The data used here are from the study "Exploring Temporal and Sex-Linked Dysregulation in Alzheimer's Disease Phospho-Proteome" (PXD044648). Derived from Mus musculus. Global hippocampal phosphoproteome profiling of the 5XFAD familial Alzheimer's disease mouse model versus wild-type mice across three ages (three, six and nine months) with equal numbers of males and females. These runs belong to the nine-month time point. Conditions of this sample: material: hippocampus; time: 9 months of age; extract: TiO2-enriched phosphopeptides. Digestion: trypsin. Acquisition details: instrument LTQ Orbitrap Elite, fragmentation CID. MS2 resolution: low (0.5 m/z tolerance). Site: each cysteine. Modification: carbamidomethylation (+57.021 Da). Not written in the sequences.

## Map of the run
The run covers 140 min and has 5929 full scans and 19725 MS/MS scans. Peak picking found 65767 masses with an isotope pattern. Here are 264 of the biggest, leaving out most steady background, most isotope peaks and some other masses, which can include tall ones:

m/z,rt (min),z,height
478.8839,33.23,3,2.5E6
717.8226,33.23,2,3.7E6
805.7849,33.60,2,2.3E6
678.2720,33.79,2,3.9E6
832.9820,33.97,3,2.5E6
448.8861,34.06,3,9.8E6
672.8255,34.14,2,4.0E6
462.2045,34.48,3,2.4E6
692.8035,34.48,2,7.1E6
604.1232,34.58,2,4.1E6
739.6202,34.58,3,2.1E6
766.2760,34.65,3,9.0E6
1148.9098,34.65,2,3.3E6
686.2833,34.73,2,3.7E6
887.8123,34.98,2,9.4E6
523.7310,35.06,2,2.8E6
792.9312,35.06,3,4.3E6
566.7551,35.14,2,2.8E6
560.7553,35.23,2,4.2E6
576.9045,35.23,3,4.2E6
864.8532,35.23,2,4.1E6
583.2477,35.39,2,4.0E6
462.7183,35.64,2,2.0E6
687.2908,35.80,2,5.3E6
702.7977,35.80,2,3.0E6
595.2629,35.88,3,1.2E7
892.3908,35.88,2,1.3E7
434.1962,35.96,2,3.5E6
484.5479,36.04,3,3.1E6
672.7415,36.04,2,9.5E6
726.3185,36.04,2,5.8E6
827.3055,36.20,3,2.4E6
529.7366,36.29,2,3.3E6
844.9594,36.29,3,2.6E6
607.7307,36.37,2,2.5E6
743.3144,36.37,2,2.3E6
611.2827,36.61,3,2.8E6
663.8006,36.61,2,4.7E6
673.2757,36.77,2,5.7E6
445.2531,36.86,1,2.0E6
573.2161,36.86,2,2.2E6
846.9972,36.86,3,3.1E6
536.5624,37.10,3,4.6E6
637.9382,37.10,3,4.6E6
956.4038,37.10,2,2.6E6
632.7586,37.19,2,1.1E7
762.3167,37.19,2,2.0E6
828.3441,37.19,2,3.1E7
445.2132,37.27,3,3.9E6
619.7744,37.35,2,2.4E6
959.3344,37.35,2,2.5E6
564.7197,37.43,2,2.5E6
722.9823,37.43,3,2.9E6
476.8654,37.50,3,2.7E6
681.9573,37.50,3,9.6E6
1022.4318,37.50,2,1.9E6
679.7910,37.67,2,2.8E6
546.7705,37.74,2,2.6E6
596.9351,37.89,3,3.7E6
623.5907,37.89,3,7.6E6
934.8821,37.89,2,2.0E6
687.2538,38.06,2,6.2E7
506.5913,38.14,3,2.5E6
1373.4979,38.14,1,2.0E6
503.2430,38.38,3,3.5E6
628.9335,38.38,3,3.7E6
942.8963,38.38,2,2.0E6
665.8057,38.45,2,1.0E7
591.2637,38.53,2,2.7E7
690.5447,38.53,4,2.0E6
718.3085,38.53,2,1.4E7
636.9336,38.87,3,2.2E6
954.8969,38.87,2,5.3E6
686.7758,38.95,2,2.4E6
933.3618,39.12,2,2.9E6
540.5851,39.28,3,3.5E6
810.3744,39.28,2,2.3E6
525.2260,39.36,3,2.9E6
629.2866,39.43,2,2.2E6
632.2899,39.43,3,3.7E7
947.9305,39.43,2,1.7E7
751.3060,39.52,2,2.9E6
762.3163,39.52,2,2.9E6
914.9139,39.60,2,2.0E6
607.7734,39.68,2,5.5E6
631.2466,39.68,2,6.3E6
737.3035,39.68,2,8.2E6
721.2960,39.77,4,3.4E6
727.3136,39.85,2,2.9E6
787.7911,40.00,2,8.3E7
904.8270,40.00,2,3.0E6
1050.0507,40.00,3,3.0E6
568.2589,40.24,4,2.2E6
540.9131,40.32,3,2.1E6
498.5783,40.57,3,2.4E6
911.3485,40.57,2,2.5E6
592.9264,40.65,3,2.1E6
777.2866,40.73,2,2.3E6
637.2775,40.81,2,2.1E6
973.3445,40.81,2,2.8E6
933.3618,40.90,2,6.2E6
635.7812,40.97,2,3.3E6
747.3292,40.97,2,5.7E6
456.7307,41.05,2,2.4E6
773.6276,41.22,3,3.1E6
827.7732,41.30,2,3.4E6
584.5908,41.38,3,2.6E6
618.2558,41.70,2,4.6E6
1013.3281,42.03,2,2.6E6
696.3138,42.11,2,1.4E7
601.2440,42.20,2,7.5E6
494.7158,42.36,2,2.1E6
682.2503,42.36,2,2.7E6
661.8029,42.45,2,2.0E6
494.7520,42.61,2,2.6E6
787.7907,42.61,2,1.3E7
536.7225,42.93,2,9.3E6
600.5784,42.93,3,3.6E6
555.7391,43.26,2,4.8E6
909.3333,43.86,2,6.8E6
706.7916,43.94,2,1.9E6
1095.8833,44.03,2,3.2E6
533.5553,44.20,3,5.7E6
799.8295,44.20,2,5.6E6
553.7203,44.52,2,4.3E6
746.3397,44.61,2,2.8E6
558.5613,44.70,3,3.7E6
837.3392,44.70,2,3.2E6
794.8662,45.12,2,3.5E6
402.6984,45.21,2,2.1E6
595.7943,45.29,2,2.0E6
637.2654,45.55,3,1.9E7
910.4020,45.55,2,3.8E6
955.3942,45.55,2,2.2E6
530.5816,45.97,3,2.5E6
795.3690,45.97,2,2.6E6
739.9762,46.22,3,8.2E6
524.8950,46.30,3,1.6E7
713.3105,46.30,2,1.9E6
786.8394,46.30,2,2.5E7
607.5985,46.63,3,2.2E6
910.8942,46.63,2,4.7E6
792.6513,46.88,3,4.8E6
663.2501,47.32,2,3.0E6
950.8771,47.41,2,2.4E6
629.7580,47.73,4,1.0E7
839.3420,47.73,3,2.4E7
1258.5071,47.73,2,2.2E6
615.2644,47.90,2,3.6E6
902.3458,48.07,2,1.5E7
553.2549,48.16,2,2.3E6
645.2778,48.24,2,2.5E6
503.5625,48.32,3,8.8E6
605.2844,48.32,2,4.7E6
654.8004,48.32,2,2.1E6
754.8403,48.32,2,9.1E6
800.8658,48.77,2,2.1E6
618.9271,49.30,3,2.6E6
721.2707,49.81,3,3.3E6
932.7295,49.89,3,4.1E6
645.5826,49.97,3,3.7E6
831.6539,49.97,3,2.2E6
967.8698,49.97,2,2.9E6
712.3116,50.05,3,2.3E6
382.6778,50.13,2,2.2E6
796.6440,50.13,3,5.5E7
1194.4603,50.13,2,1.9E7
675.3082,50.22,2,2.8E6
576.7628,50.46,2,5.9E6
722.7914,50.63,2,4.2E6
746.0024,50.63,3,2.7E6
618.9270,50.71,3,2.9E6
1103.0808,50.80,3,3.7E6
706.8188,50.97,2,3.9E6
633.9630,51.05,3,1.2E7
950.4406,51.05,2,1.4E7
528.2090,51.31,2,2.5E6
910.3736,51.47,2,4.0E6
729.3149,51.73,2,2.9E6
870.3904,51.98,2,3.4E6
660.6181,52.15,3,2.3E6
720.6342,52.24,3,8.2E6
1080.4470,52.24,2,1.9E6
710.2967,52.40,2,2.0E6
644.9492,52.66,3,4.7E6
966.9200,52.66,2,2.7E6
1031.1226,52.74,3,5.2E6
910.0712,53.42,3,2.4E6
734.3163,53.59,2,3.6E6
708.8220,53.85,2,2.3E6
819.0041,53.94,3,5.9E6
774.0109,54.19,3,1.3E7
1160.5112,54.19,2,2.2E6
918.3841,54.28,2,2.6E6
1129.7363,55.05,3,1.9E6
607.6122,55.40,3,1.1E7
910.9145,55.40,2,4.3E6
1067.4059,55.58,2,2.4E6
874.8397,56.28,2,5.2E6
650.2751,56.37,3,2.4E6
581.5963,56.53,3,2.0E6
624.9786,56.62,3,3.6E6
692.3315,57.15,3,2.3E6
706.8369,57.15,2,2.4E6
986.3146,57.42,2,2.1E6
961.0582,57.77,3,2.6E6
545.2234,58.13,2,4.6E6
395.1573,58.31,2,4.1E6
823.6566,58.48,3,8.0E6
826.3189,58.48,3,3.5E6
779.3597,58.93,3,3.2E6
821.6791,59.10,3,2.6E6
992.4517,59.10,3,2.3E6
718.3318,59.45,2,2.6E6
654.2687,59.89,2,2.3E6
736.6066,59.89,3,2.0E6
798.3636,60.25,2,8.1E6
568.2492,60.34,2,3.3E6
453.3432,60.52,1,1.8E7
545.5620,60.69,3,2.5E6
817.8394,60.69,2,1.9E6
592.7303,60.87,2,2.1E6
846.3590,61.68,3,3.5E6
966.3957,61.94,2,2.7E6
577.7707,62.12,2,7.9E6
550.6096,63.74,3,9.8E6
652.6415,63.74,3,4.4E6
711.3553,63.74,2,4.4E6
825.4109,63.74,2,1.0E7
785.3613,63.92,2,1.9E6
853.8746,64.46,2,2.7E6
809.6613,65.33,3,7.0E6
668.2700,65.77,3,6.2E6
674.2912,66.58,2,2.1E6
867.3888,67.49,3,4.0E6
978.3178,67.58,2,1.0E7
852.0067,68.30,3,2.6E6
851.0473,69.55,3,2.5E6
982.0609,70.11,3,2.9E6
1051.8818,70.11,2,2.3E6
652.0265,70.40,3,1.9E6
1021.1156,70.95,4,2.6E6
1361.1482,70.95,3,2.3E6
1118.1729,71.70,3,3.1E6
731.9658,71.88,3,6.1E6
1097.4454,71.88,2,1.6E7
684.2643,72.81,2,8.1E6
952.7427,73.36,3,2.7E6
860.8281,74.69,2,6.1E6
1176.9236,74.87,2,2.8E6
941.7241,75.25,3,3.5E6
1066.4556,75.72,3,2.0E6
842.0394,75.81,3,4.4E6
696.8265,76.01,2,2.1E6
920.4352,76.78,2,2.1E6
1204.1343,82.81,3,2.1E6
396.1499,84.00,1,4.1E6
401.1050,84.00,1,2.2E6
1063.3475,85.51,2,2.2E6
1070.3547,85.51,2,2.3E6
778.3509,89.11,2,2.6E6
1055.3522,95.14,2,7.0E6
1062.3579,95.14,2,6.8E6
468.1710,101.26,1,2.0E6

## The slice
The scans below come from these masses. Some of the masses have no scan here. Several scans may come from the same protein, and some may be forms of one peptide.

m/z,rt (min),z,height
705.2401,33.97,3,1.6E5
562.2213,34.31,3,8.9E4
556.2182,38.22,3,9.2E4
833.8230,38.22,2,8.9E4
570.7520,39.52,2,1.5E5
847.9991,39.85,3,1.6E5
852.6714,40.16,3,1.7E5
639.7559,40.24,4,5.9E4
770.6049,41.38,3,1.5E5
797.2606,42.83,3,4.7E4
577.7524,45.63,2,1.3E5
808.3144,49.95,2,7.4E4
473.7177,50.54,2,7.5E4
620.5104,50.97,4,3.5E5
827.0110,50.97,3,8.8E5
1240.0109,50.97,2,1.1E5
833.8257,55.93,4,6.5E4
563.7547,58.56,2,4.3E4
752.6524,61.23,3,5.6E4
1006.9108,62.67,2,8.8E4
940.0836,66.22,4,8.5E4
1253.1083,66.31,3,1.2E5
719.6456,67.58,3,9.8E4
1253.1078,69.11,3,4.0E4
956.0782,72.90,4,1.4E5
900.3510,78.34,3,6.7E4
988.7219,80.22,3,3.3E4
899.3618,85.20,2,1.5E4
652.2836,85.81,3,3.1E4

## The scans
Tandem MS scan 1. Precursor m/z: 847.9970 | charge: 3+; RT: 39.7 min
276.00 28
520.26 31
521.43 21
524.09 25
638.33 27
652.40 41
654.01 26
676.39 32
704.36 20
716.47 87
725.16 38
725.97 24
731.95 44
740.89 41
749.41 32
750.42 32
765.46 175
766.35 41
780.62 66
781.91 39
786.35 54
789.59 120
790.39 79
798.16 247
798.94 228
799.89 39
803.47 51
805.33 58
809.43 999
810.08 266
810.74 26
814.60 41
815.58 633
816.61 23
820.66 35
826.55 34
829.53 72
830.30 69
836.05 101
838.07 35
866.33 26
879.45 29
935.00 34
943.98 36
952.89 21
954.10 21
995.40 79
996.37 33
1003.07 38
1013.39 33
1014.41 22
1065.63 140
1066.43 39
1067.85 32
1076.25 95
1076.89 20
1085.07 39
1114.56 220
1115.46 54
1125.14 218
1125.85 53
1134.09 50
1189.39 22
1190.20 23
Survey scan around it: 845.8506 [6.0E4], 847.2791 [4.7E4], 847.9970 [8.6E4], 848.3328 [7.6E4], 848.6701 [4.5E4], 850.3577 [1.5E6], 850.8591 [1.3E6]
Annotation: 520.26: y4, 652.40: y10^2+, 765.46: y12^2+, 879.45: y14^2+, 943.98: y15^2+, 1114.56: y18^2+, 1013.39: b9, 1076.25: b18^2+, 1134.09: b19^2+, 704.36: y6-H3PO4, 638.33: b6-H2O, 995.40: b9-H2O, 1085.07: b19-H3PO4^2+, 1125.14: b19-H2O^2+, 716.47: y12-H3PO4^2+ or y11^2+, 1065.63: y18-H3PO4^2+ or y17^2+, 815.58: precursor-H3PO4^3+, 1014.41: b9 iso1
Peptide matches:
1. EGKPEDEVEPEDEEKS[+79.9663]DEDEK, probability 99%
Protein: Transcription elongation factor A protein-like 3 (Tceal3, Q8R0A5)

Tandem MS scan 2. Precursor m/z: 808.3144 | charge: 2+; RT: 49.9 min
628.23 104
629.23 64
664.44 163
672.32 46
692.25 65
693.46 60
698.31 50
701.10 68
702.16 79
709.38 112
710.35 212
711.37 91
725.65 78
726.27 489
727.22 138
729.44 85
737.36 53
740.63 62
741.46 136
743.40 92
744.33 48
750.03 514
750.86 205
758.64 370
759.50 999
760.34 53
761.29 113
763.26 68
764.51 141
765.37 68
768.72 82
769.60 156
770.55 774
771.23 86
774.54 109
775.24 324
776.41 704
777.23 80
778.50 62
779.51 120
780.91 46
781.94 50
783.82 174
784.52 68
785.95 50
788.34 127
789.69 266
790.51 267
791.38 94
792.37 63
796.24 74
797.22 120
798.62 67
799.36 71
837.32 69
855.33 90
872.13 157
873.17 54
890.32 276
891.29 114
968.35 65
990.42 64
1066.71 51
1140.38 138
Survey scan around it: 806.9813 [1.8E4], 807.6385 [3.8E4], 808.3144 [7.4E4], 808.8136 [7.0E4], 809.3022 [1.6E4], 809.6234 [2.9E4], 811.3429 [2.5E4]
Annotation: 726.27: y6, 855.33: y7, 968.35: y8, 1140.38: y10, 729.44: y13^2+, 761.29: b8, 890.32: b9, 837.32: y7-H2O, 743.40: b8-H2O, 628.23: y6-H3PO4 or y11^2+, 759.50: precursor-H3PO4^2+, 727.22: y6 iso1, 744.33: b8-H2O iso1, 891.29: b9 iso1
Peptide matches:
1. ASMADGDLEPEEGS[+79.9663]K, probability 99%
Protein: Tau-tubulin kinase 1 (Ttbk1, Q6PCN3)

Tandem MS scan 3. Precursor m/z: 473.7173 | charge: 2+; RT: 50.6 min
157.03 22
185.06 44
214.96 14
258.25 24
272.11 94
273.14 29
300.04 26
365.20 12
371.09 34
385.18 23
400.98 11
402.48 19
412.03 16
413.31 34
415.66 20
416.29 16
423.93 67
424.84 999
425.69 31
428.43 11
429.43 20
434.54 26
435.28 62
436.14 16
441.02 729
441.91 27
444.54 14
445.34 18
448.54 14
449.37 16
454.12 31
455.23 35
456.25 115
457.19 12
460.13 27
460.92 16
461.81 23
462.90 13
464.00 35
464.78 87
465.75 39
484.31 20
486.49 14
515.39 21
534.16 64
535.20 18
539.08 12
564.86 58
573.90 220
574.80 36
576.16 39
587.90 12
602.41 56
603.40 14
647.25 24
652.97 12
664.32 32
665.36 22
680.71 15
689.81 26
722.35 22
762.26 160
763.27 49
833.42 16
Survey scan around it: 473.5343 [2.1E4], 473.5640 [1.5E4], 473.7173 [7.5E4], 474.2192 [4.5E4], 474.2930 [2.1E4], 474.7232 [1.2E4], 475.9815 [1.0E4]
Annotation: 371.09: y3, 534.16: y4, 647.25: y5, 762.26: y6, 185.06: b2, 300.04: b3, 413.31: b4, 576.16: b5, 273.14: y3-H3PO4, 436.14: y4-H3PO4, 664.32: y6-H3PO4, 157.03: a2, 272.11: a3, 385.18: a4, 424.84: precursor-H3PO4^2+, 464.78: precursor-H2O^2+, 535.20: y4 iso1, 763.27: y6 iso1
Peptide matches:
1. LADLYGS[+79.9663]K, probability 99%
Protein: Cadherin-11 (Cdh11, P55288)

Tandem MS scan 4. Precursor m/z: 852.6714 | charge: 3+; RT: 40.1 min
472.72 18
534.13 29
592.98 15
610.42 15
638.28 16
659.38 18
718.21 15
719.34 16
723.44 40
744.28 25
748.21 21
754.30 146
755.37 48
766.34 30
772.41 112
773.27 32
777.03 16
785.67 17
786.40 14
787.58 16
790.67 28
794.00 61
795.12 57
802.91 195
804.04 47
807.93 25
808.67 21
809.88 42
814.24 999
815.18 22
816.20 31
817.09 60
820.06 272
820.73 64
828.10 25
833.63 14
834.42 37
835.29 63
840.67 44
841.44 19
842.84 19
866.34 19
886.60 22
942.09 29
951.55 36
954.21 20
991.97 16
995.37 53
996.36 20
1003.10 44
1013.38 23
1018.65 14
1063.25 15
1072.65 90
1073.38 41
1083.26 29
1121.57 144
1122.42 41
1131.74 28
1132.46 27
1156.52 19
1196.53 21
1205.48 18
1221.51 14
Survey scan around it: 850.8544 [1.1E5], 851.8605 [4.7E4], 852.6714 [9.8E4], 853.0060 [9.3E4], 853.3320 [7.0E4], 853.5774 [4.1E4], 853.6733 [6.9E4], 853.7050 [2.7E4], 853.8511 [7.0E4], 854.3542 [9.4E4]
Annotation: 534.13: y4, 816.20: y6, 1073.38: y8, 772.41: y12^2+, 886.60: y14^2+, 1121.57: y18^2+, 1013.38: b9, 723.44: y12-H3PO4^2+, 1072.65: y18-H3PO4^2+ or y17^2+, 820.06: precursor-H3PO4^3+
Peptide matches:
1. EGKPEDEVEPEDEEKS[+79.9663]DEEEK, probability 99%
Protein: a variant or close relative of Transcription elongation factor A protein-like 3 (Tceal3, Q8R0A5)

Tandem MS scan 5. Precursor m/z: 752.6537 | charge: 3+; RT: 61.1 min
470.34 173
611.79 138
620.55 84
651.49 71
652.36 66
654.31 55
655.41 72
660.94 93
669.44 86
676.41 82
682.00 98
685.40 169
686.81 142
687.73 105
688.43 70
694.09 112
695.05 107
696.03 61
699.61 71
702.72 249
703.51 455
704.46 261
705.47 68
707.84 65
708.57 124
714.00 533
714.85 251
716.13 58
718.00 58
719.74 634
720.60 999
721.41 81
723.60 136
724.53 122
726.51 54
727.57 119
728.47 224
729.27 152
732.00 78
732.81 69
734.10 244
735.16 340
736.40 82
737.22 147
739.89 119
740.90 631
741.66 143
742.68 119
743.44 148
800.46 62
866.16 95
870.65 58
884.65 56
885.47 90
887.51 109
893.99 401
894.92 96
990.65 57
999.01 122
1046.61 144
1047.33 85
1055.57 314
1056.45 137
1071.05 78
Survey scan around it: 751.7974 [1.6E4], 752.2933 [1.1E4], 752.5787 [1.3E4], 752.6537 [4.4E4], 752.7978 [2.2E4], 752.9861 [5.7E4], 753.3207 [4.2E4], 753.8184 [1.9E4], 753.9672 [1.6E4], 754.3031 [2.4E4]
Annotation: 470.34: y4, 800.46: y7, 887.51: y8, 866.16: b7, 893.99: b16^2+, 999.01: b18^2+, 1055.57: b19^2+, 676.41: b12-H2O^2+, 1046.61: b19-H2O^2+, 685.40: y6 or b12^2+, 737.22: b6 or b14-H3PO4^2+
Peptide matches:
1. LPS[+79.9663]DEDESGTEESDNTPLLK, probability 75%
2. LPSDEDES[+79.9663]GTEESDNTPLLK, probability 10%
Protein: Kinase D-interacting substrate of 220 kDa (Kidins220, E9Q9B7)

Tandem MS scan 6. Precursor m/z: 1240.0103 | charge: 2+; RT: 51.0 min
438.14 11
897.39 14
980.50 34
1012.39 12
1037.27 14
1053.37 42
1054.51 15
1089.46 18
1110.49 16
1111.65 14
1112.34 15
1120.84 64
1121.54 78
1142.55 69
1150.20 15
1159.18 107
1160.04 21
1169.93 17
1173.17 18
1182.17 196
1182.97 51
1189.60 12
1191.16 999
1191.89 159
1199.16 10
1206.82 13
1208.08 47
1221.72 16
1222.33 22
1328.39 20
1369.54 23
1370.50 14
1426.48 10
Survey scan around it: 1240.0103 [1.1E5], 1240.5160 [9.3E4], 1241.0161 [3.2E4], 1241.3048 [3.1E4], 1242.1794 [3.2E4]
Annotation: 1053.37: y9, 1369.54: y13, 980.50: y19^2+, 1120.84: y22^2+, 1426.48: b15, 897.39: b10-H3PO4, 1012.39: b11-H3PO4, 1328.39: b15-H3PO4, 1191.16: precursor-H3PO4^2+, 1054.51: y9 iso1, 1370.50: y13 iso1
Peptide matches:
1. AS[+79.9663]PALGSGHHDGSGDSLEM[+15.9949]SSLDR, probability 85%
Protein: Mitochondrial import receptor subunit TOM70 (Tomm70, Q9CZW5)

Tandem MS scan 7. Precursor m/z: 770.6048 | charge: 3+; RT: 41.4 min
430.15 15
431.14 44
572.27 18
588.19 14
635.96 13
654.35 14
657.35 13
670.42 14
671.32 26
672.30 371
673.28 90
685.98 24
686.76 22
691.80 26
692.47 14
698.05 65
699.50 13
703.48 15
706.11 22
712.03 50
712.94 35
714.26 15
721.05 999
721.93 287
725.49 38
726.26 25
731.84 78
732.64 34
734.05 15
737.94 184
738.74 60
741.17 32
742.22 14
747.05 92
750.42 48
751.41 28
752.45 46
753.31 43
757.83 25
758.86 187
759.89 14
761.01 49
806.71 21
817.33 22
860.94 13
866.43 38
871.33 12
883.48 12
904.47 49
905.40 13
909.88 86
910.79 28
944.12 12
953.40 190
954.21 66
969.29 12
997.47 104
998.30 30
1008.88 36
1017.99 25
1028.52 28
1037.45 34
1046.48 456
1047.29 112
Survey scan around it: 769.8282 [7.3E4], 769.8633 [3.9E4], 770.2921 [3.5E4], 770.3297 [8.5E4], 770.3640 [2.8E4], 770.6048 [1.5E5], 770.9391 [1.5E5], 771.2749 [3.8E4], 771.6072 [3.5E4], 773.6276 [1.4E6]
Annotation: 866.43: y14^2+, 909.88: y15^2+, 953.40: y16^2+, 1017.99: y17^2+, 1046.48: y18^2+, 747.05: y19^3+, 817.33: y14-H3PO4^2+, 904.47: y16-H3PO4^2+, 997.47: y18-H3PO4^2+, 737.94: precursor-H3PO4^3+
Peptide matches:
1. AFGESSTES[+79.9663]DEDEEEGCSHK, probability 35%
2. AFGESSTESDEDEEEGCS[+79.9663]HK, probability 25%
3. AFGESST[+79.9663]ESDEDEEEGCSHK, probability 20%
Protein: E3 ubiquitin-protein ligase PPP1R11 (Ppp1r11, Q8K1L5)

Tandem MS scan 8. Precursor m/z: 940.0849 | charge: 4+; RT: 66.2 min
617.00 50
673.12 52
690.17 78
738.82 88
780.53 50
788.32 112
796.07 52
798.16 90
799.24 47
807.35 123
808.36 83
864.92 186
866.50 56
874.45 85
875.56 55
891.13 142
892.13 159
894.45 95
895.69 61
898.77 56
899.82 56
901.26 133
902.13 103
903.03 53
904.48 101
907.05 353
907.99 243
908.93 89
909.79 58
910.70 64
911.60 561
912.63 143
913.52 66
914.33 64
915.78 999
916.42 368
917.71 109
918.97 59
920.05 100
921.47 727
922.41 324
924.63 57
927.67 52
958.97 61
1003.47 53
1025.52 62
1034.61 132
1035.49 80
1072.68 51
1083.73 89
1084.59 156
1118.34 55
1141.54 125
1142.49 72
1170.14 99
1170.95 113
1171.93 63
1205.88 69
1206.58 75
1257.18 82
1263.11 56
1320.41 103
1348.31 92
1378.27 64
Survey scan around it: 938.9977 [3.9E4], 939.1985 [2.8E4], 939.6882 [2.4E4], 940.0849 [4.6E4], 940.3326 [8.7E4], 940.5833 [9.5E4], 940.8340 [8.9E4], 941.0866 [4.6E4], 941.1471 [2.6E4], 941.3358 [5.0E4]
Annotation: 788.32: y6, 916.42: y7, 1003.47: y8, 1118.34: y9, 1348.31: y11, 738.82: y13^2+, 958.97: y17^2+, 894.45: b7, 807.35: b14^2+, 864.92: b15^2+, 921.47: b16^2+, 1034.61: b18^2+, 1141.54: b20^2+, 1170.14: b21^2+, 1263.11: b23^2+, 1320.41: b24^2+, 1378.27: b25^2+, 915.78: precursor-H3PO4^4+
Peptide matches:
1. FSEM[+15.9949]MDHM[+15.9949]GGDEDVDLPEVDGADDDSQDS[+79.9663]DDEK, probability 30%
2. FSEMM[+15.9949]DHM[+15.9949]GGDEDVDLPEVDGADDDSQDS[+79.9663]DDEK, probability 30%
3. FSEM[+15.9949]M[+15.9949]DHMGGDEDVDLPEVDGADDDSQDS[+79.9663]DDEK, probability 30%
Protein: Prostaglandin E synthase 3 (Ptges3, Q9R0Q7)

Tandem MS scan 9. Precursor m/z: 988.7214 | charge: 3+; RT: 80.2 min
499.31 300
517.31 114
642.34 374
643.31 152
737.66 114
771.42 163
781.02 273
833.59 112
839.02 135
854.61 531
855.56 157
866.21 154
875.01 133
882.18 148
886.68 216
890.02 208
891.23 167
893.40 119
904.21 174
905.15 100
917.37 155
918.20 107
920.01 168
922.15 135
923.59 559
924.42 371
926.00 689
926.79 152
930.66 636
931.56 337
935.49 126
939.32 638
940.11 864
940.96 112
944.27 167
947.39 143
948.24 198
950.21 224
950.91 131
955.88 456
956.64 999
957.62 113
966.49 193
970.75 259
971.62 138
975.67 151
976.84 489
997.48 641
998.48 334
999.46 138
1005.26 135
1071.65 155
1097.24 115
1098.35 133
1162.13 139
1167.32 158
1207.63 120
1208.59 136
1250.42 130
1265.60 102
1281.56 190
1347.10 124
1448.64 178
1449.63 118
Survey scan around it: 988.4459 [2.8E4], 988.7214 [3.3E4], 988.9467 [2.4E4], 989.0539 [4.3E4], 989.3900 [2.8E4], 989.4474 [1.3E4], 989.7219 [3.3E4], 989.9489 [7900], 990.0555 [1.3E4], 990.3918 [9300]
Annotation: 642.34: y5, 771.42: y6, 997.48: y8, 499.31: y8^2+, 1207.63: y10, 781.02: y13^2+, 854.61: y14^2+, 947.39: y16^2+, 1005.26: y17^2+, 1098.35: y19^2+, 1162.13: b20^2+, 935.49: b17-H3PO4^2+, 1281.56: b22-H2O^2+, 904.21: y15^2+ or y23^3+, 955.88: precursor-H3PO4^3+, 643.31: y5 iso1, 998.48: y8 iso1
Peptide matches:
1. SS[+79.9663]TCS[+79.9663]SGEDSVFSHEPLPEEPCLPR, probability 15%
2. SS[+79.9663]TCSS[+79.9663]GEDSVFSHEPLPEEPCLPR, probability 15%
3. S[+79.9663]STCS[+79.9663]SGEDSVFSHEPLPEEPCLPR, probability 10%
4. S[+79.9663]STCSS[+79.9663]GEDSVFSHEPLPEEPCLPR, probability 10%
Protein: Fibroblast growth factor receptor 1 (Fgfr1, P16092), if the peptide is right

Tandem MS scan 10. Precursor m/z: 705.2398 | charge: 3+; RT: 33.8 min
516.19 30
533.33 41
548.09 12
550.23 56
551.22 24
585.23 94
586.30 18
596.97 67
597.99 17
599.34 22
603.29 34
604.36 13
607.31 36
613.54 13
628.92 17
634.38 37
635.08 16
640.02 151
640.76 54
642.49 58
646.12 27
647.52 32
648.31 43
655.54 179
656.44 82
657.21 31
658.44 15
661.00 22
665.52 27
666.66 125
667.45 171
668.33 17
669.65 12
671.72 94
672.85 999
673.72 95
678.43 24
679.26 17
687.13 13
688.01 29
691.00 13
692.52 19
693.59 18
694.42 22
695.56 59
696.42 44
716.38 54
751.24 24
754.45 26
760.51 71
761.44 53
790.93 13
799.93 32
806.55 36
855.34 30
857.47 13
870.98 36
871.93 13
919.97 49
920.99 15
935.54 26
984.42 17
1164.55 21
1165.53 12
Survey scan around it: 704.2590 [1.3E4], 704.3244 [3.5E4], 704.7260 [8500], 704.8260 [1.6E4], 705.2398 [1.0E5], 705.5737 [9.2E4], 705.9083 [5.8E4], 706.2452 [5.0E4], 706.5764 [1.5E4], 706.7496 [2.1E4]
Annotation: 607.31: y5, 603.29: y9^2+, 716.38: y11^2+, 799.93: y12^2+, 516.19: b4, 533.33: b8^2+, 754.45: b11^2+, 855.34: b13^2+, 919.97: b14^2+, 585.23: b5-H3PO4, 806.55: b13-H3PO4^2+, 870.98: b14-H3PO4^2+, 935.54: b15-H3PO4^2+, 667.45: y11-H3PO4^2+ or y10^2+, 672.85: precursor-H3PO4^3+, 586.30: b5-H3PO4 iso1
Peptide matches:
1. DREDS[+79.9663]PERCS[+79.9663]DSDEEK, probability 65%
2. DREDS[+79.9663]PERCSDS[+79.9663]DEEK, probability 30%
Protein: Clathrin interactor 1 (Clint1, Q99KN9)

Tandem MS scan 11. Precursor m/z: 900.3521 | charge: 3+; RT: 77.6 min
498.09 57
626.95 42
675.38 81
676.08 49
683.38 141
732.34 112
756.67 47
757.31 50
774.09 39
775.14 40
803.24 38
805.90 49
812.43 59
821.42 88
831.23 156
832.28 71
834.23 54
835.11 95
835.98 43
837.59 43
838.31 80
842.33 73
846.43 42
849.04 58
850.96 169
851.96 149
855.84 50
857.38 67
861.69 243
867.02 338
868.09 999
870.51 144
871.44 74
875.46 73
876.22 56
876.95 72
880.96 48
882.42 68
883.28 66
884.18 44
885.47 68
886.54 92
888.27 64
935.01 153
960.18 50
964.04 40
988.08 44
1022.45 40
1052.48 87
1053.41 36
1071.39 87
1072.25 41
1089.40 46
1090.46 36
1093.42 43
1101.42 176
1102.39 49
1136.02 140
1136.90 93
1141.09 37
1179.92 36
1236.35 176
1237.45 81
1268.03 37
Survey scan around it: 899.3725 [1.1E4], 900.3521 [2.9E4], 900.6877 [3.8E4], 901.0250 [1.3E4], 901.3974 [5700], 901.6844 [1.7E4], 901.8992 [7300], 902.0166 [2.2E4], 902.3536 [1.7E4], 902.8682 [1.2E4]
Annotation: 498.09: y4, 774.09: y6, 831.23: y7, 960.18: y8, 1089.40: y9, 1236.35: y10, 850.96: b8, 732.34: b14^2+, 805.90: b15^2+, 870.51: b16^2+, 935.01: b17^2+, 1101.42: b20^2+, 1071.39: y9-H2O, 1022.45: b11-H3PO4, 683.38: b14-H3PO4^2+, 756.67: b15-H3PO4^2+, 821.42: b16-H3PO4^2+, 988.08: b19-H3PO4^2+, 1052.48: b20-H3PO4^2+, 1136.02: b21-H3PO4^2+, 675.38: y11^2+ or b13^2+, 868.09: precursor-H3PO4^3+, 832.28: y7 iso1, 1090.46: y9 iso1, 1237.45: y10 iso1
Peptide matches:
1. S[+79.9663]SASHVSDPTADDIFEEGFES[+79.9663]PSK, probability 20%
2. SS[+79.9663]ASHVSDPTADDIFEEGFES[+79.9663]PSK, probability 20%
3. SSAS[+79.9663]HVSDPTADDIFEEGFES[+79.9663]PSK, probability 20%
4. SSASHVS[+79.9663]DPTADDIFEEGFES[+79.9663]PSK, probability 15%
Protein: Disabled homolog 1 (Dab1, P97318), if the peptide is right

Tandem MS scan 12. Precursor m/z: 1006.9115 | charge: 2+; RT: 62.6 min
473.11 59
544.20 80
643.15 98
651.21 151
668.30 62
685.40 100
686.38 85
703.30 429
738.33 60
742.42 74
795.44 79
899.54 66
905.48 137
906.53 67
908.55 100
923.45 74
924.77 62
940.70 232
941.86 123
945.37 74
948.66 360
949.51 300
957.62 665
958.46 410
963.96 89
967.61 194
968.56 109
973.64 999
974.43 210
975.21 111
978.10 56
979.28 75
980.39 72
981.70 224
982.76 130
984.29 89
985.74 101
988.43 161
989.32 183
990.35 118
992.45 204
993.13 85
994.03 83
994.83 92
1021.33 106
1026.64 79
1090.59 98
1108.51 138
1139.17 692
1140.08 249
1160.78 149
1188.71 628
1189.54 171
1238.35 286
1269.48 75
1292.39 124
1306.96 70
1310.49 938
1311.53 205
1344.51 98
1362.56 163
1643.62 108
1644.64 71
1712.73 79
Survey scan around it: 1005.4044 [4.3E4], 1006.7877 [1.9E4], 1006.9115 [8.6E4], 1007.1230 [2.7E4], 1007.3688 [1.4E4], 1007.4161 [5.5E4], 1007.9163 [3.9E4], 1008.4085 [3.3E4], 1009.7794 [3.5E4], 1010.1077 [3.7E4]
Annotation: 651.21: y6, 738.33: y7, 795.44: y8, 1021.33: y10, 1108.51: y11, 1310.49: y13, 703.30: b6, 905.48: b8, 992.45: b9, 1362.56: b13, 1643.62: b16, 923.45: y10-H3PO4, 473.11: b4-H2O, 685.40: b6-H2O, 1344.51: b13-H2O, 1712.73: b17-H3PO4, 957.62: precursor-H3PO4^2+, 906.53: b8 iso1, 1644.64: b16 iso1
Peptide matches:
1. SNECLVSDSPEGSPALS[+79.9663]PS, probability 98%
Protein: RUN domain-containing protein 3A (Rundc3a, O08576)

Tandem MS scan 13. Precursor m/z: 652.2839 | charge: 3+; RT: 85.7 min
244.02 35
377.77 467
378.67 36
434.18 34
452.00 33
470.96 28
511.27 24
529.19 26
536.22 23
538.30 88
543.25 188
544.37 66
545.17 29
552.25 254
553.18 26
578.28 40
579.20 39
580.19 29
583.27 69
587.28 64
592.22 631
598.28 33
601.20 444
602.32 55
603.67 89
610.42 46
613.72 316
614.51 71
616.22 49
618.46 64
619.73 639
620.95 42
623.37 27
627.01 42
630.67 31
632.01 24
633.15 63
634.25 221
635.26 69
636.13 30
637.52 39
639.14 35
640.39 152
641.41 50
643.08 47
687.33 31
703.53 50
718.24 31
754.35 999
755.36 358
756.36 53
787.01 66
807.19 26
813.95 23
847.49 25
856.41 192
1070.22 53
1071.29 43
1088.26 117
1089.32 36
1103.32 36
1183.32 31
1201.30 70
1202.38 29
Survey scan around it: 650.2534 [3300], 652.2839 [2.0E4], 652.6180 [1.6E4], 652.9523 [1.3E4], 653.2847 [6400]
Annotation: 244.02: y2, 754.35: y6, 377.77: y6^2+, 703.53: y13^2+, 718.24: b7, 1088.26: b11, 1201.30: b12, 601.20: b12^2+, 856.41: b16^2+, 452.00: b5-H3PO4, 1103.32: b12-H3PO4, 552.25: b12-H3PO4^2+, 592.22: b12-H2O^2+, 640.39: y5-NH3 or b13-H2O^2+, 619.73: precursor-H3PO4^3+, 755.36: y6 iso1, 1089.32: b11 iso1, 1202.38: b12 iso1
Peptide matches:
1. S[+79.9663]GSAS[+79.9663]PAPGDTLPWNLPK, probability 45%
2. SGS[+79.9663]AS[+79.9663]PAPGDTLPWNLPK, probability 40%
Protein: Dystonin (Dst, S4R1P5)

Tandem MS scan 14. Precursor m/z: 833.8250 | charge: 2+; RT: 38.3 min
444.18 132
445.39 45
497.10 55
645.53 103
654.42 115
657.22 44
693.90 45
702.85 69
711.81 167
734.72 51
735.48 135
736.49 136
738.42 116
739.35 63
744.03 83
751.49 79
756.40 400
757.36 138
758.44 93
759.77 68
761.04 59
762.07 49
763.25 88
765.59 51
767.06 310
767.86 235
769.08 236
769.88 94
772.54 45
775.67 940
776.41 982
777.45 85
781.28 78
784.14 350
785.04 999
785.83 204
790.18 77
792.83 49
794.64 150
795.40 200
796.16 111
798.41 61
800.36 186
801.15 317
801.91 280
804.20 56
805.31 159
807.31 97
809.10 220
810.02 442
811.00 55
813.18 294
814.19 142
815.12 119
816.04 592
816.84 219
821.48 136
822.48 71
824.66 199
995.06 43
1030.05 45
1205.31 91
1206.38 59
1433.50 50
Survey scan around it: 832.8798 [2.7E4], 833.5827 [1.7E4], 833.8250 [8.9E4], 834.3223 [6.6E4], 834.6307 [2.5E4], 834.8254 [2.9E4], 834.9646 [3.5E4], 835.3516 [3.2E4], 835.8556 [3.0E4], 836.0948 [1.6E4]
Annotation: 444.18: y4, 756.40: y8, 654.42: y12^2+, 776.41: y14^2+, 497.10: b4, 657.22: b5, 744.03: b6, 1433.50: b13, 738.42: y8-H2O, 702.85: y13-H2O^2+, 813.18: b7-H3PO4, 1205.31: b11-H2O, 711.81: y13^2+ or b14-H3PO4^2+, 785.04: precursor-H3PO4^2+, 824.66: precursor-H2O^2+, 757.36: y8 iso1, 814.19: b7-H3PO4 iso1, 1206.38: b11-H2O iso1
Peptide matches:
1. DEDHCSS[+79.9663]PGGTPISK, probability 85%
2. DEDHCS[+79.9663]SPGGTPISK, probability 10%
Protein: E3 ubiquitin-protein ligase HERC2 (Herc2, Q4U2R1)

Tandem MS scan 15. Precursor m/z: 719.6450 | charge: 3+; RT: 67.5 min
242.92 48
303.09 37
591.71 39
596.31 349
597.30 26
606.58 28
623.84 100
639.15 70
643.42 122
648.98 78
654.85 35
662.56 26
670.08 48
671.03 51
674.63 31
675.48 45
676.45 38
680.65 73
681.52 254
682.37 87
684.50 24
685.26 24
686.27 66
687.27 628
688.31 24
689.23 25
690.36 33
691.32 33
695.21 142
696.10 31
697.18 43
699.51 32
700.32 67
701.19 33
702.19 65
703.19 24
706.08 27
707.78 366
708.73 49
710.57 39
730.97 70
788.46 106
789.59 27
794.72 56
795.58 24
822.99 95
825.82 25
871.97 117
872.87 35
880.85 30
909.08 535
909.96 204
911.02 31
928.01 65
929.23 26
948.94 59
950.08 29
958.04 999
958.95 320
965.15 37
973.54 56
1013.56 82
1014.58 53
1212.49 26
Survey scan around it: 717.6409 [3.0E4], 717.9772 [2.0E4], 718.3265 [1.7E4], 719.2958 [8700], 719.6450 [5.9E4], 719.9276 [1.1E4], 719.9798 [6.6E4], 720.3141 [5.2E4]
Annotation: 303.09: y3, 788.46: y7, 623.84: y11^2+, 681.52: y12^2+, 730.97: y13^2+, 871.97: y15^2+, 958.04: y17^2+, 697.18: b6, 928.01: b16^2+, 822.99: y15-H3PO4^2+, 909.08: y17-H3PO4^2+, 973.54: y18-H3PO4^2+, 1013.56: y18-H2O^2+ or y9-NH3, 687.27: precursor-H3PO4^3+, 789.59: y7 iso1
Peptide matches:
1. LEGDS[+79.9663]DVDSELEDRVDGVK, probability 99%
Protein: Unconventional myosin-XVIIIa (Myo18a, Q9JMH9)

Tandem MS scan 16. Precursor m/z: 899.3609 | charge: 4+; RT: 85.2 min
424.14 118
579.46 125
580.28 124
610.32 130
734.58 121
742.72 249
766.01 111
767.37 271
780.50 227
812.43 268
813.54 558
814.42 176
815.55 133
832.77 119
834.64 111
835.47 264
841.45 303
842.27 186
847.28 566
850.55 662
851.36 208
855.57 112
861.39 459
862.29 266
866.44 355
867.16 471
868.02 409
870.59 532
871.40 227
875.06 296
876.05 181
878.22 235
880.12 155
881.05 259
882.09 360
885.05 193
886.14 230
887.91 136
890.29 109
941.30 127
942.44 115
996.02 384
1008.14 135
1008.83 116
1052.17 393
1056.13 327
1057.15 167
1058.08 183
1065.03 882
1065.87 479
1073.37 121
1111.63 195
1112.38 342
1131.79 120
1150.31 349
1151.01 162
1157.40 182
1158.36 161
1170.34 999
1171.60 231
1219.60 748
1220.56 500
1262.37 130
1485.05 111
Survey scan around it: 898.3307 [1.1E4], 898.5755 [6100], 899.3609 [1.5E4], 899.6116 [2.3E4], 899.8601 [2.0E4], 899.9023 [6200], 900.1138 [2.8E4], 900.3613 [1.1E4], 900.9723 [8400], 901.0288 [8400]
Annotation: 424.14: y3, 610.32: y4, 812.43: y6, 941.30: y7, 1056.13: y8, 1157.40: y9, 867.16: b8, 996.02: b9, 878.22: b15^2+, 1008.14: b17^2+, 1065.03: b18^2+, 742.72: b19^3+, 1219.60: b21^2+, 813.54: b21^3+, 847.28: b22^3+, 1150.31: b29^3+, 1170.34: b21-H3PO4^2+ or b20^2+, 875.06: precursor-H3PO4^4+, 1057.15: y8 iso1, 1158.36: y9 iso1
Peptide matches:
1. HS[+79.9663]AESSTSEDNS[+79.9663]PEHPYLPLVTDEDSWYNK, probability 25%
2. HSAES[+79.9663]STSEDNS[+79.9663]PEHPYLPLVTDEDSWYNK, probability 20%
3. HSAESS[+79.9663]TSEDNS[+79.9663]PEHPYLPLVTDEDSWYNK, probability 20%
4. HSAESSTS[+79.9663]EDNS[+79.9663]PEHPYLPLVTDEDSWYNK, probability 10%
Protein: RUN domain-containing protein 3A (Rundc3a, O08576), if the peptide is right

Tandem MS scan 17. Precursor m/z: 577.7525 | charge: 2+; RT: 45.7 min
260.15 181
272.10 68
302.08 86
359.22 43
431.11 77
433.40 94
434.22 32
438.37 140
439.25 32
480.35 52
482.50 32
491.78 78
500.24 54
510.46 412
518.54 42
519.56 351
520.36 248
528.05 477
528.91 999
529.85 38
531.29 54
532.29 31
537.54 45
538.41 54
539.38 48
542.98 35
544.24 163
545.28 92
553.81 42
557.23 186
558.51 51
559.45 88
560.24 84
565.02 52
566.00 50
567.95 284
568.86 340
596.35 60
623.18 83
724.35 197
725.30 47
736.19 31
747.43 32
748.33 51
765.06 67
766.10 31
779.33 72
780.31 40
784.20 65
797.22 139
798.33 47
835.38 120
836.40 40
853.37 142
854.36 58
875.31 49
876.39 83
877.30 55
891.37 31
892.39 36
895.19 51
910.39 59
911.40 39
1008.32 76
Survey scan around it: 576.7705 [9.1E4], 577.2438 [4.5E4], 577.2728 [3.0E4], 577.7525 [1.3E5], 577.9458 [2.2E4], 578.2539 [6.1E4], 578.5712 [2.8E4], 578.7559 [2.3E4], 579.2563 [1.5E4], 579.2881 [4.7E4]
Annotation: 260.15: y2, 359.22: y3, 557.23: y5, 724.35: y6, 853.37: y7, 302.08: b3, 431.11: b4, 895.19: b8, 1008.32: b9, 835.38: y7-H2O, 500.24: b5-H3PO4, 797.22: b8-H3PO4, 910.39: b9-H3PO4, 528.91: precursor-H3PO4^2+, 568.86: precursor-H2O^2+, 725.30: y6 iso1, 798.33: b8-H3PO4 iso1, 854.36: y7 iso1, 911.40: b9-H3PO4 iso1
Peptide matches:
1. DGEES[+79.9663]PTVLK, probability 99%
Protein: Organic cation/carnitine transporter 2 (Slc22a5, Q9Z0E8)

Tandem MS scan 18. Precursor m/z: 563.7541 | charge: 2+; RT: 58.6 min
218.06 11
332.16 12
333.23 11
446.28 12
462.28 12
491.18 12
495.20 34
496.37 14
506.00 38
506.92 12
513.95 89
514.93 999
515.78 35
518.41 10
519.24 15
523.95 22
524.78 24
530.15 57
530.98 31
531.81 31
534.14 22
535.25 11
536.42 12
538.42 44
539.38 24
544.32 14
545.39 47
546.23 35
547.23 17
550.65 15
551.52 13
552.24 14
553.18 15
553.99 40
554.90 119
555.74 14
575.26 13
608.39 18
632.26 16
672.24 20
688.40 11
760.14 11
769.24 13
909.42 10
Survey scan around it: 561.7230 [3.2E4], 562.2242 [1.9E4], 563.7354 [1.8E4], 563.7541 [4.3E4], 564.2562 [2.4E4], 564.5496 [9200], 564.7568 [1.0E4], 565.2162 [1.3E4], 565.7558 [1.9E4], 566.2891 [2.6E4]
Annotation: 534.14: b5-H2O, 514.93: precursor-H3PO4^2+, 554.90: precursor-H2O^2+
Peptide matches:
1. S[+79.9663]PSSLLEDAK, probability 90%
2. SPS[+79.9663]SLLEDAK, probability 5%
Protein: Tyrosine-protein kinase ABL2 (Abl2, Q4JIM5)

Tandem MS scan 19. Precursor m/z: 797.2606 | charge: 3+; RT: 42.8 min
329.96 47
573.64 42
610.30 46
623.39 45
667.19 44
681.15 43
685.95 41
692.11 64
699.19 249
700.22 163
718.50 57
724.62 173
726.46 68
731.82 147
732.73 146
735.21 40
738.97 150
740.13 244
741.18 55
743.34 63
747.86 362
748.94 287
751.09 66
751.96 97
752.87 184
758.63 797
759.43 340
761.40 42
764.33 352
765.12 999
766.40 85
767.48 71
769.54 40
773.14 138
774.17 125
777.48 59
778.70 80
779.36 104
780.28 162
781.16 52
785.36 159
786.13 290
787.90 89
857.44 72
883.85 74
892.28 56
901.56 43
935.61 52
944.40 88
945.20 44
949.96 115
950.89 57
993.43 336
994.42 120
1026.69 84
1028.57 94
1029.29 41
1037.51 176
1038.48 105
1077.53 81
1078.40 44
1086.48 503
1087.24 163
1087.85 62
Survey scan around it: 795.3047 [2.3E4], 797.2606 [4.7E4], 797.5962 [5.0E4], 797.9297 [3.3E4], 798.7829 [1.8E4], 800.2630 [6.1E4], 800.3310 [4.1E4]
Annotation: 949.96: y15^2+, 993.43: y16^2+, 1086.48: y18^2+, 780.28: y6-NH3, 944.40: y16-H3PO4^2+, 1077.53: y18-H2O^2+, 764.33: precursor-H3PO4^3+, 781.16: y6-NH3 iso1
Peptide matches:
1. AFGESS[+79.9663]TESDEDEEEGCS[+79.9663]HK, probability 15%
2. AFGESST[+79.9663]ESDEDEEEGCS[+79.9663]HK, probability 15%
3. AFGES[+79.9663]STESDEDEEEGCS[+79.9663]HK, probability 10%
4. AFGESS[+79.9663]TES[+79.9663]DEDEEEGCSHK, probability 10%
Protein: E3 ubiquitin-protein ligase PPP1R11 (Ppp1r11, Q8K1L5), if the peptide is right

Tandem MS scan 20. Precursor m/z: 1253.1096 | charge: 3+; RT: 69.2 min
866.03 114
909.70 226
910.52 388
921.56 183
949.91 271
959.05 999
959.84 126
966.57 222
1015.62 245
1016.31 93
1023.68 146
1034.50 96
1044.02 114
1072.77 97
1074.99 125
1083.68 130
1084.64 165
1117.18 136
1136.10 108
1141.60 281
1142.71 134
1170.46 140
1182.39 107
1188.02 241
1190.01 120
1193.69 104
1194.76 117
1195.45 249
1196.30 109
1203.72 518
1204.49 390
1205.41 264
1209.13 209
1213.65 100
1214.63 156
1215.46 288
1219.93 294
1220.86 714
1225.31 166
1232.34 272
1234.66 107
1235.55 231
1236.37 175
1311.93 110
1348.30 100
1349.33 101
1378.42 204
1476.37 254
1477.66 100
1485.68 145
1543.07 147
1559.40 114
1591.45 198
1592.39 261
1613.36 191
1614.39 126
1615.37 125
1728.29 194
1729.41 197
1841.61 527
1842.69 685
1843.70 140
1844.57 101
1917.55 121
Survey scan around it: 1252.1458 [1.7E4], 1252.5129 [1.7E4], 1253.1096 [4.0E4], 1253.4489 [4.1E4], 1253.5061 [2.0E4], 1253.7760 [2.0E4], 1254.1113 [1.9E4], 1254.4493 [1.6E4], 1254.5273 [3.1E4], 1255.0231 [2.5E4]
Annotation: 1348.30: y11, 1476.37: y13, 1591.45: y14, 910.52: y16^2+, 959.05: y17^2+, 1015.62: y18^2+, 1072.77: y19^2+, 1613.36: b14, 1841.61: b16, 921.56: b16^2+, 1034.50: b18^2+, 1141.60: b20^2+, 1485.68: b27^2+, 1543.07: b28^2+, 966.57: y18-H3PO4^2+, 1195.45: y22-H3PO4^2+, 1074.99: b19-H2O^2+, 1378.42: y13-H3PO4 or b25^2+, 1220.86: precursor-H3PO4^3+, 1349.33: y11 iso1, 1614.39: b14 iso1, 1842.69: b16 iso1
Peptide matches:
1. FSEM[+15.9949]M[+15.9949]DHMGGDEDVDLPEVDGADDDSQDS[+79.9663]DDEK, probability 40%
2. FSEMM[+15.9949]DHM[+15.9949]GGDEDVDLPEVDGADDDSQDS[+79.9663]DDEK, probability 15%
3. FSEM[+15.9949]MDHM[+15.9949]GGDEDVDLPEVDGADDDSQDS[+79.9663]DDEK, probability 15%
4. FSEM[+15.9949]M[+15.9949]DHMGGDEDVDLPEVDGADDDS[+79.9663]QDSDDEK, probability 15%
Protein: Prostaglandin E synthase 3 (Ptges3, Q9R0Q7)

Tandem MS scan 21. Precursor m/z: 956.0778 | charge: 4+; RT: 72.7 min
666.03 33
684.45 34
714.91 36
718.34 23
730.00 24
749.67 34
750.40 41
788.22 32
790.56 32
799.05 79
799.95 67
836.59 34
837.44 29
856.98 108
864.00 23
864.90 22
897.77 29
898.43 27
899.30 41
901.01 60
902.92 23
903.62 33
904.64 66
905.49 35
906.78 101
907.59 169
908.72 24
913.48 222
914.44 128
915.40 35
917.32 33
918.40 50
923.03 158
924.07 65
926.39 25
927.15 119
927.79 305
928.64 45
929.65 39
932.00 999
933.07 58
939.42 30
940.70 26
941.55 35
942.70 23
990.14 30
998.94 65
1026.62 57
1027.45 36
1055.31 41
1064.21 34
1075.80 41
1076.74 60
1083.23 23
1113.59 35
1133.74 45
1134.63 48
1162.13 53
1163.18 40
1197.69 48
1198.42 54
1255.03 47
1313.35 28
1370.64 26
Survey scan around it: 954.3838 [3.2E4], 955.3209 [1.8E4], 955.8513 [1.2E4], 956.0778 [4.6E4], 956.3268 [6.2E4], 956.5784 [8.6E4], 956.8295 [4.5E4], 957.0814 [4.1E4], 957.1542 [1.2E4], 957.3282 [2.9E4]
Annotation: 788.22: y6, 1083.23: y8, 1198.42: y9, 1313.35: y10, 856.98: b15^2+, 913.48: b16^2+, 932.00: precursor-H3PO4^4+
Peptide matches:
1. FSEM[+15.9949]MDHMGGDEDVDLPEVDGADDDS[+79.9663]QDS[+79.9663]DDEK, probability 30%
2. FSEMM[+15.9949]DHMGGDEDVDLPEVDGADDDS[+79.9663]QDS[+79.9663]DDEK, probability 30%
3. FSEMMDHM[+15.9949]GGDEDVDLPEVDGADDDS[+79.9663]QDS[+79.9663]DDEK, probability 25%
Protein: Prostaglandin E synthase 3 (Ptges3, Q9R0Q7)

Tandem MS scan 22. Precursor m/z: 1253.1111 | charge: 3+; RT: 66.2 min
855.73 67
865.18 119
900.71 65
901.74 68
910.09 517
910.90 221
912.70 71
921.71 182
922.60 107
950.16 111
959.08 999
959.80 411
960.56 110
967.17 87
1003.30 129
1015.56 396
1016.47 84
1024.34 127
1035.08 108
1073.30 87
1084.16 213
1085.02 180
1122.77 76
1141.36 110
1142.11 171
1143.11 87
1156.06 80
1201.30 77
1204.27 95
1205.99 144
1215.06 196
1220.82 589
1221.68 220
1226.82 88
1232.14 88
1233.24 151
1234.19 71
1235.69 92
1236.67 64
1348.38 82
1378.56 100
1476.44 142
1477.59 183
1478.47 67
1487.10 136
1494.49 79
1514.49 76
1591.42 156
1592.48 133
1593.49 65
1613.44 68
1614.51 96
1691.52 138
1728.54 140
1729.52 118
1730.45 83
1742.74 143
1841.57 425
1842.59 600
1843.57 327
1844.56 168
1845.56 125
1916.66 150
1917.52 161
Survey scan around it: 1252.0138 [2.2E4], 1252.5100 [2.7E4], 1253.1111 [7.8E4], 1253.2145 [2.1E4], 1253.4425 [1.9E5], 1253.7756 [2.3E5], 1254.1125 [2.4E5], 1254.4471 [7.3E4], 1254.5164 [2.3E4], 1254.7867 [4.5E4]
Annotation: 1003.30: y8, 1233.24: y10, 1348.38: y11, 1476.44: y13, 1591.42: y14, 1916.66: y17, 959.08: y17^2+, 1015.56: y18^2+, 1122.77: y20^2+, 1204.27: y32^3+, 1514.49: b13, 1613.44: b14, 1728.54: b15, 1841.57: b16, 921.71: b16^2+, 1084.16: b19^2+, 1141.36: b20^2+, 910.09: y16^2+ or b7, 1073.30: y19^2+ or y20-H3PO4^2+, 1220.82: precursor-H3PO4^3+, 1234.19: y10 iso1, 1729.52: b15 iso1, 1842.59: b16 iso1, 1917.52: y17 iso1
Peptide matches:
1. FSEM[+15.9949]M[+15.9949]DHMGGDEDVDLPEVDGADDDSQDS[+79.9663]DDEK, probability 40%
2. FSEMM[+15.9949]DHM[+15.9949]GGDEDVDLPEVDGADDDSQDS[+79.9663]DDEK, probability 15%
3. FSEM[+15.9949]MDHM[+15.9949]GGDEDVDLPEVDGADDDSQDS[+79.9663]DDEK, probability 15%
4. FSEM[+15.9949]MDHM[+15.9949]GGDEDVDLPEVDGADDDS[+79.9663]QDSDDEK, probability 15%
Protein: Prostaglandin E synthase 3 (Ptges3, Q9R0Q7)

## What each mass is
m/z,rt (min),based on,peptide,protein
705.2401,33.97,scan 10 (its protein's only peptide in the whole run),DREDS[+79.9663]PERCS[+79.9663]DSDEEK (site uncertain),Clint1 (rests on one peptide)
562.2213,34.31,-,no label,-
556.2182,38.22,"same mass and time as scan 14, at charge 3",DEDHCSS[+79.9663]PGGTPISK (site uncertain),Herc2
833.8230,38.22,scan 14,DEDHCSS[+79.9663]PGGTPISK (site uncertain),Herc2
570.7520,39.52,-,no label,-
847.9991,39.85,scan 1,EGKPEDEVEPEDEEKS[+79.9663]DEDEK,Tceal3
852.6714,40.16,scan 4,EGKPEDEVEPEDEEKS[+79.9663]DEEEK,a variant or close relative of Tceal3
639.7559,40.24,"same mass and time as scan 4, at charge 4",EGKPEDEVEPEDEEKS[+79.9663]DEEEK,a variant or close relative of Tceal3
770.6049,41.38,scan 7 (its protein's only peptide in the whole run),AFGESSTES[+79.9663]DEDEEEGCSHK (site uncertain),Ppp1r11 (rests on one peptide)
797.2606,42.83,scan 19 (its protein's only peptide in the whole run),AFGESS[+79.9663]TESDEDEEEGCS[+79.9663]HK (only a guess),"Ppp1r11, if the peptide is right (rests on one peptide)"
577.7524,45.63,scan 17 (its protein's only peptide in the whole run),DGEES[+79.9663]PTVLK,Slc22a5 (rests on one peptide)
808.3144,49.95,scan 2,ASMADGDLEPEEGS[+79.9663]K,Ttbk1
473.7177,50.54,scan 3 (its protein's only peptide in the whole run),LADLYGS[+79.9663]K,Cdh11 (rests on one peptide)
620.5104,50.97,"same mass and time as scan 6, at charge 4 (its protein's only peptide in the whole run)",AS[+79.9663]PALGSGHHDGSGDSLEM[+15.9949]SSLDR,Tomm70 (rests on one peptide)
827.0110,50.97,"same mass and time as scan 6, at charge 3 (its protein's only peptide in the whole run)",AS[+79.9663]PALGSGHHDGSGDSLEM[+15.9949]SSLDR,Tomm70 (rests on one peptide)
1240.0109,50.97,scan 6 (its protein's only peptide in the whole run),AS[+79.9663]PALGSGHHDGSGDSLEM[+15.9949]SSLDR,Tomm70 (rests on one peptide)
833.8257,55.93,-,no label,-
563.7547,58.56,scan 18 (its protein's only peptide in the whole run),S[+79.9663]PSSLLEDAK (site uncertain),Abl2 (rests on one peptide)
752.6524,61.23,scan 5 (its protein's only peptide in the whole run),LPS[+79.9663]DEDESGTEESDNTPLLK (site uncertain),Kidins220 (rests on one peptide)
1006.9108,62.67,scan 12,SNECLVSDSPEGSPALS[+79.9663]PS,Rundc3a
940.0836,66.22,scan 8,FSEM[+15.9949]MDHM[+15.9949]GGDEDVDLPEVDGADDDSQDS[+79.9663]DDEK (site uncertain),Ptges3
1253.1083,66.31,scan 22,FSEM[+15.9949]M[+15.9949]DHMGGDEDVDLPEVDGADDDSQDS[+79.9663]DDEK (site uncertain),Ptges3
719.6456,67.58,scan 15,LEGDS[+79.9663]DVDSELEDRVDGVK,Myo18a
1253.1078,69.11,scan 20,FSEM[+15.9949]M[+15.9949]DHMGGDEDVDLPEVDGADDDSQDS[+79.9663]DDEK (site uncertain),Ptges3
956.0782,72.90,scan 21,FSEM[+15.9949]MDHMGGDEDVDLPEVDGADDDS[+79.9663]QDS[+79.9663]DDEK (site uncertain),Ptges3
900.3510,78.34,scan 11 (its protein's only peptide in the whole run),S[+79.9663]SASHVSDPTADDIFEEGFES[+79.9663]PSK (only a guess),"Dab1, if the peptide is right (rests on one peptide)"
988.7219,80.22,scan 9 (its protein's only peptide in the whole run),SS[+79.9663]TCS[+79.9663]SGEDSVFSHEPLPEEPCLPR (only a guess),"Fgfr1, if the peptide is right (rests on one peptide)"
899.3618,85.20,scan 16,HS[+79.9663]AESSTSEDNS[+79.9663]PEHPYLPLVTDEDSWYNK (only a guess),"Rundc3a, if the peptide is right"
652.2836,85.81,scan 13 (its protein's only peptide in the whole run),S[+79.9663]GSAS[+79.9663]PAPGDTLPWNLPK (site uncertain),Dst (rests on one peptide)

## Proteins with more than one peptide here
- Scans 1 and 4: 2 peptides of Transcription elongation factor A protein-like 3 (Tceal3, Q8R0A5) or of its close relatives.